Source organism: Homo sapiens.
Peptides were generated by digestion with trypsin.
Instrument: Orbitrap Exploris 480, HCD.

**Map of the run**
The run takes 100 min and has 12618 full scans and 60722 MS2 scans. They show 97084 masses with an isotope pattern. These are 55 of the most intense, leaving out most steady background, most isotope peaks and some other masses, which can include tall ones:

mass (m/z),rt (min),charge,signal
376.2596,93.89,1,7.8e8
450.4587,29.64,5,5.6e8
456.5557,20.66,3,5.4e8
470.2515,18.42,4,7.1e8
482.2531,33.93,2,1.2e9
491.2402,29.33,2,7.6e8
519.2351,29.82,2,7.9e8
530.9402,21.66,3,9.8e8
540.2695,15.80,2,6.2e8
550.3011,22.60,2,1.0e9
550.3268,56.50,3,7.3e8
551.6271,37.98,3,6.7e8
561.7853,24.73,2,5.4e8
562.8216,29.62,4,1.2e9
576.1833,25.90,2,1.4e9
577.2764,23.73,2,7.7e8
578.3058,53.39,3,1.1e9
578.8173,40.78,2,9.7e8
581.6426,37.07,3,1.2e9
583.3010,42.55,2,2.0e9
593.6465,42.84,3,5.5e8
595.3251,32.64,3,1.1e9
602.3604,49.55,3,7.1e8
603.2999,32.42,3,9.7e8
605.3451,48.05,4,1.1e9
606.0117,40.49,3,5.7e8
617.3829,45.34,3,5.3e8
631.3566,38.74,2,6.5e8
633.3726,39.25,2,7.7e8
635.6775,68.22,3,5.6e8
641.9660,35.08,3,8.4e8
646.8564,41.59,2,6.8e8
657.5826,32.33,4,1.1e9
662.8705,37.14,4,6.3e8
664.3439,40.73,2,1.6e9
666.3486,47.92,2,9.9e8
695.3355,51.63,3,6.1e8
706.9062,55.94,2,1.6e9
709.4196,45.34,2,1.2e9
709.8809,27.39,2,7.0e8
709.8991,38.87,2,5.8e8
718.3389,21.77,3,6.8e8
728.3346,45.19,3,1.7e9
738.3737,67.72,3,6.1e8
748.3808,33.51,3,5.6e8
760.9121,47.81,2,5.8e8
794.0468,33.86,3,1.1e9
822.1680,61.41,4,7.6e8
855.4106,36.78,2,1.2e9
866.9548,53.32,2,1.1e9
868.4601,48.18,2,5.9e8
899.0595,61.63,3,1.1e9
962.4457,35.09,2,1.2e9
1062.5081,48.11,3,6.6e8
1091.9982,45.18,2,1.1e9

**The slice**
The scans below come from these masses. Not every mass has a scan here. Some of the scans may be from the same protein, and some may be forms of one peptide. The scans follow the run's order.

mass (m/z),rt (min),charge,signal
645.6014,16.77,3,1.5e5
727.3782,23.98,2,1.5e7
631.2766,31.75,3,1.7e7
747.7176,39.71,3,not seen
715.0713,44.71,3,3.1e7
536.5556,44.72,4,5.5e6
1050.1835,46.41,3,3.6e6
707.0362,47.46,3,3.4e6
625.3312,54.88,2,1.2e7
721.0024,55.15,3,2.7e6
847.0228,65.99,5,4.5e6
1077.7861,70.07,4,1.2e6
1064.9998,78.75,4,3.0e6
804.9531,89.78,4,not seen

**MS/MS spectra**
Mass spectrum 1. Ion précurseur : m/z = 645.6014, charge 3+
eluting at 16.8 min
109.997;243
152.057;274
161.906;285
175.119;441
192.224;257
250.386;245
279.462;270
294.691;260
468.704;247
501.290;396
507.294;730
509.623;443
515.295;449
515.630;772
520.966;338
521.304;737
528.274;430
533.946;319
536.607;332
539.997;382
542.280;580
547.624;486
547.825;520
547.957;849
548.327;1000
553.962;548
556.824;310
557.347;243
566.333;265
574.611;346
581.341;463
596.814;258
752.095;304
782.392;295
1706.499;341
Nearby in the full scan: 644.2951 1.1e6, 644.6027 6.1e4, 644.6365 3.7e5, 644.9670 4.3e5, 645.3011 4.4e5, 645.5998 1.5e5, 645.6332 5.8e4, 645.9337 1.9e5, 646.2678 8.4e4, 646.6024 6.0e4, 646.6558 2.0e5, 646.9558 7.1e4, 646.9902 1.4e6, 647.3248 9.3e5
Annotated peaks: no assignments
What it could be: unknown

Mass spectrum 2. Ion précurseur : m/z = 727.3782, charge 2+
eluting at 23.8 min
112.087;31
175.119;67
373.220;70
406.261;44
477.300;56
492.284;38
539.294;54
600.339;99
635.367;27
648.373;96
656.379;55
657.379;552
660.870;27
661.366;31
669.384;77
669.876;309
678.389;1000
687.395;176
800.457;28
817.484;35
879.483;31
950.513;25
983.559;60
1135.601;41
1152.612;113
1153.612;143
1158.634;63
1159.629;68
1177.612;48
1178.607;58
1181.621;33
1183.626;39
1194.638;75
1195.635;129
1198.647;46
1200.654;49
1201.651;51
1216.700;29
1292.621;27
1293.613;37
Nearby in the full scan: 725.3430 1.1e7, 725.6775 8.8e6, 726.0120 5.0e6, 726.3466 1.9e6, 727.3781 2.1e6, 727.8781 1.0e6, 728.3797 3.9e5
Annotated peaks: 175.119 -> y1+, 373.220 -> y3+, 406.261 -> b1+, 477.300 -> b2+, 817.484 -> b5+, 539.294 -> y5-H3PO4+, 879.483 -> y8-H3PO4+, 950.513 -> y9-H3PO4+, 800.457 -> b5-NH3+, 983.559 -> b7-H3PO4+, 492.284 -> b7-H3PO4++, 678.389 -> precursor-H3PO4++, 112.087 -> imm R-NH3
What it could be:
#1 [TMTpro]-TAPSRPS[Phospho]PTR, almost certain, 99%

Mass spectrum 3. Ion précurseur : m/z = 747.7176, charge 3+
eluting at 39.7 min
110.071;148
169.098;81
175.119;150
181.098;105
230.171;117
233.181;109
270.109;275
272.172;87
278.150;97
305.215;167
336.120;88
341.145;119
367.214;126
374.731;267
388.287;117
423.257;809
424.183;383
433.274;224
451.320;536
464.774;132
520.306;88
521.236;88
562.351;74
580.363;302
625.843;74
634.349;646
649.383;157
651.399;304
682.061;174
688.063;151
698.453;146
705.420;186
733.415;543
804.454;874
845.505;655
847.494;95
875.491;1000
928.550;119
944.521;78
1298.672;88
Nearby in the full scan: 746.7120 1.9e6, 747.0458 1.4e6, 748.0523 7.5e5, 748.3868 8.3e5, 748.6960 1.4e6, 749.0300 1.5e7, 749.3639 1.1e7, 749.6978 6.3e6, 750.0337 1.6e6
Annotated peaks: 451.320 -> y1+, 580.363 -> y2+, 651.399 -> y3+, 374.731 -> y4++, 845.505 -> y5+, 423.257 -> y5++, 433.274 -> b1+, 520.306 -> b2+, 634.349 -> b3+, 733.415 -> b4+, 804.454 -> b5+, 875.491 -> b6+, 562.351 -> y2-H2O+, 928.550 -> y6-H3PO4+, 464.774 -> y6-H3PO4++, 1298.672 -> b11-H3PO4+, 705.420 -> a4+, 847.494 -> a6+, 169.098 -> int. AP, 270.109 -> int. PGD, 341.145 -> int. APGD, 305.215 -> tag ion
What it could be:
#1 [TMTpro]-QSNVAAPGDAT[Phospho]PPAEK[TMTpro], almost certain, 99%

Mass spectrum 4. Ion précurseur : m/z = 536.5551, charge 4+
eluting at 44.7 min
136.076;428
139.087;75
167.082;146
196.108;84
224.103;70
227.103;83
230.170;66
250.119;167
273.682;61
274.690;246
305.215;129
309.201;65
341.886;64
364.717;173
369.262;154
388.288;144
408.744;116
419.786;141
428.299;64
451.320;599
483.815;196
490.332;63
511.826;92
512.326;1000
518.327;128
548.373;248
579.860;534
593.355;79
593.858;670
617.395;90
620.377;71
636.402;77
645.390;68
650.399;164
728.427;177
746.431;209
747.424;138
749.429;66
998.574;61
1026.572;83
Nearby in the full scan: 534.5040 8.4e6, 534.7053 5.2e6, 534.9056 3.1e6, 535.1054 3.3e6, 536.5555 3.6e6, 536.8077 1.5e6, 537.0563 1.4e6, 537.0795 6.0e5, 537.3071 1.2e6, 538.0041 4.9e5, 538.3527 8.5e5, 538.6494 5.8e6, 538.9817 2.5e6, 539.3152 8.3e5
Annotated peaks: 451.320 -> y1+, 548.373 -> y2+, 274.690 -> y2++, 369.262 -> b1++, 419.786 -> b2++, 483.815 -> b3++, 512.326 -> b4++, 593.858 -> b5++, 650.399 -> b6++, 617.395 -> y3-H3PO4+, 309.201 -> y3-H3PO4++, 746.431 -> y4-H3PO4+, 749.429 -> b8-H3PO4++, 136.076 -> imm Y, 305.215 -> tag ion
What it could be:
#1 [TMTpro]-K[TMTpro]TQGYLES[Phospho]PK[TMTpro], almost certain, 99%

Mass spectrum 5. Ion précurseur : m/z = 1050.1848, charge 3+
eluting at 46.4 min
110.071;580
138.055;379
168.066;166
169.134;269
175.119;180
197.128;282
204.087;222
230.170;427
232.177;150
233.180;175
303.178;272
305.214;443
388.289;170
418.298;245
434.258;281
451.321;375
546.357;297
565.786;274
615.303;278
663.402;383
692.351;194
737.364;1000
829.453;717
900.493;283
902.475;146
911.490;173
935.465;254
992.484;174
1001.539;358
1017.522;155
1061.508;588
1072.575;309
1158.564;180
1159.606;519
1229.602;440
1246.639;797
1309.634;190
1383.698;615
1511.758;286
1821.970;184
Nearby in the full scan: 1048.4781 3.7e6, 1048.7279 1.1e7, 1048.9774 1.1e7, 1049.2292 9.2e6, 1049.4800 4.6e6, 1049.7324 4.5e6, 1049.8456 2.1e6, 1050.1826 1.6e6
Annotated peaks: 175.119 -> y1+, 829.453 -> y8+, 900.493 -> y9+, 1001.539 -> y10+, 1072.575 -> y11+, 1159.606 -> y12+, 1246.639 -> y13+, 1383.698 -> y14+, 692.351 -> y14++, 1511.758 -> y15+, 434.258 -> b1+, 737.364 -> b4+, 935.465 -> b6+, 992.484 -> b7+, 1061.508 -> b8-H3PO4+, 1158.564 -> b9-H3PO4+, 1229.602 -> b10-H3PO4+, 169.134 -> int. PV-CO, 197.128 -> int. PV, 110.071 -> imm H, 305.214 -> tag ion
What it could be:
#1 [TMTpro]-ESSEPTGS[Phospho]PAPVIQHSSATAPSNGLSVR as its M+1 isotope, almost certain, 99%

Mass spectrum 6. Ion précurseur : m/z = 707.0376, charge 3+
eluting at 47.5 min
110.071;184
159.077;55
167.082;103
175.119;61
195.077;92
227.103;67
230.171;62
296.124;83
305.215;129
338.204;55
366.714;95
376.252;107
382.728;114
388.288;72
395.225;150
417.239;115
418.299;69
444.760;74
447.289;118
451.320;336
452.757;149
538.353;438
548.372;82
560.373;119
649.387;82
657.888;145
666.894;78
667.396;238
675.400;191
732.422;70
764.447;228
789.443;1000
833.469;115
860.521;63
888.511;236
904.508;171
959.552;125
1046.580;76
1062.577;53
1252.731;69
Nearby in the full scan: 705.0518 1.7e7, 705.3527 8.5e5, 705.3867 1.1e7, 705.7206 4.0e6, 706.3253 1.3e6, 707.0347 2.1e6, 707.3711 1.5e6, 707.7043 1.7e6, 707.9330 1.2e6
Annotated peaks: 451.320 -> y1+, 538.353 -> y2+, 667.396 -> y3+, 764.447 -> y4+, 382.728 -> y4++, 376.252 -> b1+, 447.289 -> b2+, 560.373 -> b3+, 675.400 -> b4+, 732.422 -> b5+, 789.443 -> b6+, 888.511 -> b7+, 959.552 -> b8+, 1046.580 -> b9+, 649.387 -> y3-H2O+, 833.469 -> y5-H3PO4+, 417.239 -> y5-H3PO4++, 904.508 -> y6-H3PO4+, 452.757 -> y6-H3PO4++, 1062.577 -> y8-H3PO4+, 860.521 -> a7+, 159.077 -> int. AS, 227.103 -> int. PE, 305.215 -> tag ion
What it could be:
#1 [TMTpro]-AALDGGVASAAS[Phospho]PESK[TMTpro], almost certain, 99%

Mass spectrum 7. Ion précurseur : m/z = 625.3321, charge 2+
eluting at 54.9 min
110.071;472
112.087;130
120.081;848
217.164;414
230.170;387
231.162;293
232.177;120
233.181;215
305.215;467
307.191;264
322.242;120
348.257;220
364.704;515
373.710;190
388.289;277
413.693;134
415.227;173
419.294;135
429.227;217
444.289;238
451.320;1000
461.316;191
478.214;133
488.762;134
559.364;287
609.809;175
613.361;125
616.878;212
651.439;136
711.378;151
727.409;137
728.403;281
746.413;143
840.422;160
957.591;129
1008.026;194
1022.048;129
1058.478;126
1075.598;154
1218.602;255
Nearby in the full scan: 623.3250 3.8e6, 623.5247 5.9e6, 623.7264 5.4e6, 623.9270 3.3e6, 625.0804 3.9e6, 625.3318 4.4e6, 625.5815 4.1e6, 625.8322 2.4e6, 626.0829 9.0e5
Annotated peaks: no assignments
What it could be: no confident match

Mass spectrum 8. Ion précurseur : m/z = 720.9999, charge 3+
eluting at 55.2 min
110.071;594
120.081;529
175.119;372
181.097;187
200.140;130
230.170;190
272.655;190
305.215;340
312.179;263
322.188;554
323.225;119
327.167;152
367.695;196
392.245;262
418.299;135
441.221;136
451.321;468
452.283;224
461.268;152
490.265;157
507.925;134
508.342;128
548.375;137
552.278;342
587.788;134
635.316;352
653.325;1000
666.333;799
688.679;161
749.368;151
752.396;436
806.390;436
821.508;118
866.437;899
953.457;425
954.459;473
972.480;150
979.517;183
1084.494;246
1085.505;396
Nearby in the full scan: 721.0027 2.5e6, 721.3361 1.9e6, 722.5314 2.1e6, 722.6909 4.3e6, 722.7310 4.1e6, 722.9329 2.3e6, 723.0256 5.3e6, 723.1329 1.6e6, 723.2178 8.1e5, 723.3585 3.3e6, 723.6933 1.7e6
Annotated peaks: 175.119 -> y1+, 312.179 -> y2+, 441.221 -> y3+, 666.333 -> y5+, 392.245 -> b1+, 552.278 -> b2+, 653.325 -> b3+, 752.396 -> b4+, 866.437 -> b5+, 979.517 -> b6+, 749.368 -> y6-H3PO4+, 806.390 -> y7-H3PO4+, 953.457 -> y8-H3PO4+, 1084.494 -> y9-H3PO4+, 635.316 -> b3-H2O+, 110.071 -> imm H, 120.081 -> imm F, 305.215 -> tag ion, 954.459 -> y8-H3PO4+ iso1
What it could be:
#1 [TMTpro]-SC[Carbamidomethyl]TVNIMFGT[Phospho]PQEHR, almost certain, 99%

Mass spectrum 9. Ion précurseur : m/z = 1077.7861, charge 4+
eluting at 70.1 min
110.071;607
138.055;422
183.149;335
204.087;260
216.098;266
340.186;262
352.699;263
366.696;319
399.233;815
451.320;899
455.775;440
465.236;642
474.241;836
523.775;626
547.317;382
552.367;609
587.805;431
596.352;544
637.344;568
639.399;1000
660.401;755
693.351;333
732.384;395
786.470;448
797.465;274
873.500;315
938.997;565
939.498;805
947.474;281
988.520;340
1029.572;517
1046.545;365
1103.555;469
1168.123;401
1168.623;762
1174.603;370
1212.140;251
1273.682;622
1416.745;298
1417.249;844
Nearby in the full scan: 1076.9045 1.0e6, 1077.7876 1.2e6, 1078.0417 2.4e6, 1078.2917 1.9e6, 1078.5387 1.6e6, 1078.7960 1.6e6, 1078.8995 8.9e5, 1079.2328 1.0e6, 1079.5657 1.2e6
Annotated peaks: 451.320 -> y1+, 552.367 -> y2+, 639.399 -> y3+, 786.470 -> y4+, 873.500 -> y5+, 988.520 -> y6+, 1103.555 -> y7+, 547.317 -> b2+, 660.401 -> b3+, 797.465 -> b4+, 399.233 -> b4++, 455.775 -> b5++, 1273.682 -> b8+, 637.344 -> b8++, 216.098 -> int. SQ, 110.071 -> imm H
What it could be:
#1 [TMTpro]-NQIHLFSEPQFQGHSQSFEETTSQIDDSFSTK[TMTpro], highly likely, 90%

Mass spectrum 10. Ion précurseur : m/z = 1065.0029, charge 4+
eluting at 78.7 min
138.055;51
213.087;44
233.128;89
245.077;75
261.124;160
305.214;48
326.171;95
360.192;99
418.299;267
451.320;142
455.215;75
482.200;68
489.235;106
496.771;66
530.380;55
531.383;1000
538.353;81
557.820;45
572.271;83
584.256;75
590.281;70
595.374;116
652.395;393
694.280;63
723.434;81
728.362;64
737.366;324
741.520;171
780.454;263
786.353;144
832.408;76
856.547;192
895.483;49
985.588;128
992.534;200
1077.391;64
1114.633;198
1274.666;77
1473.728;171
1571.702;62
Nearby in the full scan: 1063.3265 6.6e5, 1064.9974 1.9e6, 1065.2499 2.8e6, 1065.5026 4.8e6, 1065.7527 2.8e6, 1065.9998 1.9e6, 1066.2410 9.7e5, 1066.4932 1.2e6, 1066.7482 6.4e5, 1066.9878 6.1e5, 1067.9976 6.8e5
Annotated peaks: 451.320 -> y1+, 538.353 -> y2+, 595.374 -> y3+, 652.395 -> y4+, 723.434 -> y5+, 780.454 -> y6+, 895.483 -> y7+, 992.534 -> y8+, 496.771 -> y8++, 1571.702 -> y15+, 786.353 -> y15++, 418.299 -> b1+, 531.383 -> b2+, 741.520 -> b4+, 856.547 -> b5+, 985.588 -> b6+, 1114.633 -> b7+, 1274.666 -> b8+, 1473.728 -> y15-H3PO4+, 737.366 -> y15-H3PO4++, 213.087 -> int. PD, 233.128 -> int. PY-CO, 245.077 -> int. DE, 261.124 -> int. PY, 326.171 -> int. PLD, 360.192 -> int. PYV, 455.215 -> int. PLDE, 489.235 -> int. PYVE, 584.256 -> int. PLDEE, 590.281 -> int. PYVET, 305.214 -> tag ion
What it could be:
#1 [TMTpro]-LIPLDEEC[Carbamidomethyl]SM[Oxidation]DETPYVETLEPGGSGGS[Phospho]PDGAGGSK[TMTpro] as its M+1 isotope, more likely than not, 70%
#2 [TMTpro]-LIPLDEEC[Carbamidomethyl]SM[Oxidation]DETPYVETLEPGGS[Phospho]GGSPDGAGGSK[TMTpro] as its M+1 isotope, less likely, 20%
The fragments leave the site open.

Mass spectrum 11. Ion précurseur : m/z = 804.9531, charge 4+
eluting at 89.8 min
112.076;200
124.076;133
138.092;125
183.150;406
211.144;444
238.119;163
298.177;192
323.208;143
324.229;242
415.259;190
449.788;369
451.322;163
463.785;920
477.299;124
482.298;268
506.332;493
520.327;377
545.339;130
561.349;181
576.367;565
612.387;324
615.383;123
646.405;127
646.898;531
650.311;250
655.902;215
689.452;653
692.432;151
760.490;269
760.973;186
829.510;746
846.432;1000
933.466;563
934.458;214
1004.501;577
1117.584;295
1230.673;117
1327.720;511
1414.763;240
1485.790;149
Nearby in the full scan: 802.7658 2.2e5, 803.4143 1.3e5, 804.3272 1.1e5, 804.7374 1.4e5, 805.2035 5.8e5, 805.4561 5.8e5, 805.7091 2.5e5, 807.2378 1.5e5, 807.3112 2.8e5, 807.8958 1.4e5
Annotated peaks: 650.311 -> y6+, 846.432 -> y8+, 933.466 -> y9+, 1004.501 -> y10+, 1117.584 -> y11+, 1230.673 -> y12+, 1327.720 -> y13+, 1414.763 -> y14+, 1485.790 -> y15+, 477.299 -> b2+, 576.367 -> b3+, 689.452 -> b4+, 760.490 -> b5+, 829.510 -> b6-H3PO4+, 183.150 -> int. PL-CO, 211.144 -> int. PL, 298.177 -> int. SPL, 324.229 -> int. PLL, 482.298 -> int. PLLAS
What it could be:
#1 [TMTpro]-ATVLAS[Phospho]PLLASPLLASPLLASPVSAESTR, almost certain, 99%

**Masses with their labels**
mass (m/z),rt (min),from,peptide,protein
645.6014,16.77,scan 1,unassigned,-
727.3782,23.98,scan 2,[TMTpro]-TAPSRPS[Phospho]PTR,NCOA5
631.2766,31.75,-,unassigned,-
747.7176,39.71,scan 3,[TMTpro]-QSNVAAPGDAT[Phospho]PPAEK[TMTpro],PPP1R10
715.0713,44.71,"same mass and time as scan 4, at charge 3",[TMTpro]-K[TMTpro]TQGYLES[Phospho]PK[TMTpro],ATF7
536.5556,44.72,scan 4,[TMTpro]-K[TMTpro]TQGYLES[Phospho]PK[TMTpro],ATF7
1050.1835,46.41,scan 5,[TMTpro]-ESSEPTGS[Phospho]PAPVIQHSSATAPSNGLSVR as its M+1 isotope,ATF7
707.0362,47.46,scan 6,[TMTpro]-AALDGGVASAAS[Phospho]PESK[TMTpro],CRYBG1
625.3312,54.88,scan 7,unassigned,-
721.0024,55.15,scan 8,[TMTpro]-SC[Carbamidomethyl]TVNIMFGT[Phospho]PQEHR,NCOA5
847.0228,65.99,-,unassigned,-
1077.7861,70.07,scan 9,[TMTpro]-NQIHLFSEPQFQGHSQSFEETTSQIDDSFSTK[TMTpro],CRYBG1
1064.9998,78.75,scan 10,[TMTpro]-LIPLDEEC[Carbamidomethyl]SM[Oxidation]DETPYVETLEPGGSGGS[Phospho]PDGAGGSK[TMTpro] as its M+1 isotope (site uncertain),PPP1R10
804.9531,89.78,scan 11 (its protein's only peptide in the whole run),[TMTpro]-ATVLAS[Phospho]PLLASPLLASPLLASPVSAESTR,PML (rests on one peptide)

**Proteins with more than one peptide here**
- Scans 2 and 8: 2 peptides of Nuclear receptor coactivator 5 (NCOA5, Q9HCD5). These scans cover residues 3-12 and 265-279 of its 579 residues.
- Scans 3 and 10: 2 peptides of Serine/threonine-protein phosphatase 1 regulatory subunit 10 (PPP1R10, Q96QC0). These scans cover residues 246-261 and 519-553 of its 940 residues.
- Scans 4 and 5: 2 peptides of Cyclic AMP-dependent transcription factor ATF-7 (ATF7, P17544). These scans cover residues 406-443 of its 483 residues.
- Scans 6 and 9: 2 peptides of Beta/gamma crystallin domain-containing protein 1 (CRYBG1, Q9Y4K1). These scans cover residues 472-487 and 1823-1854 of its 2131 residues.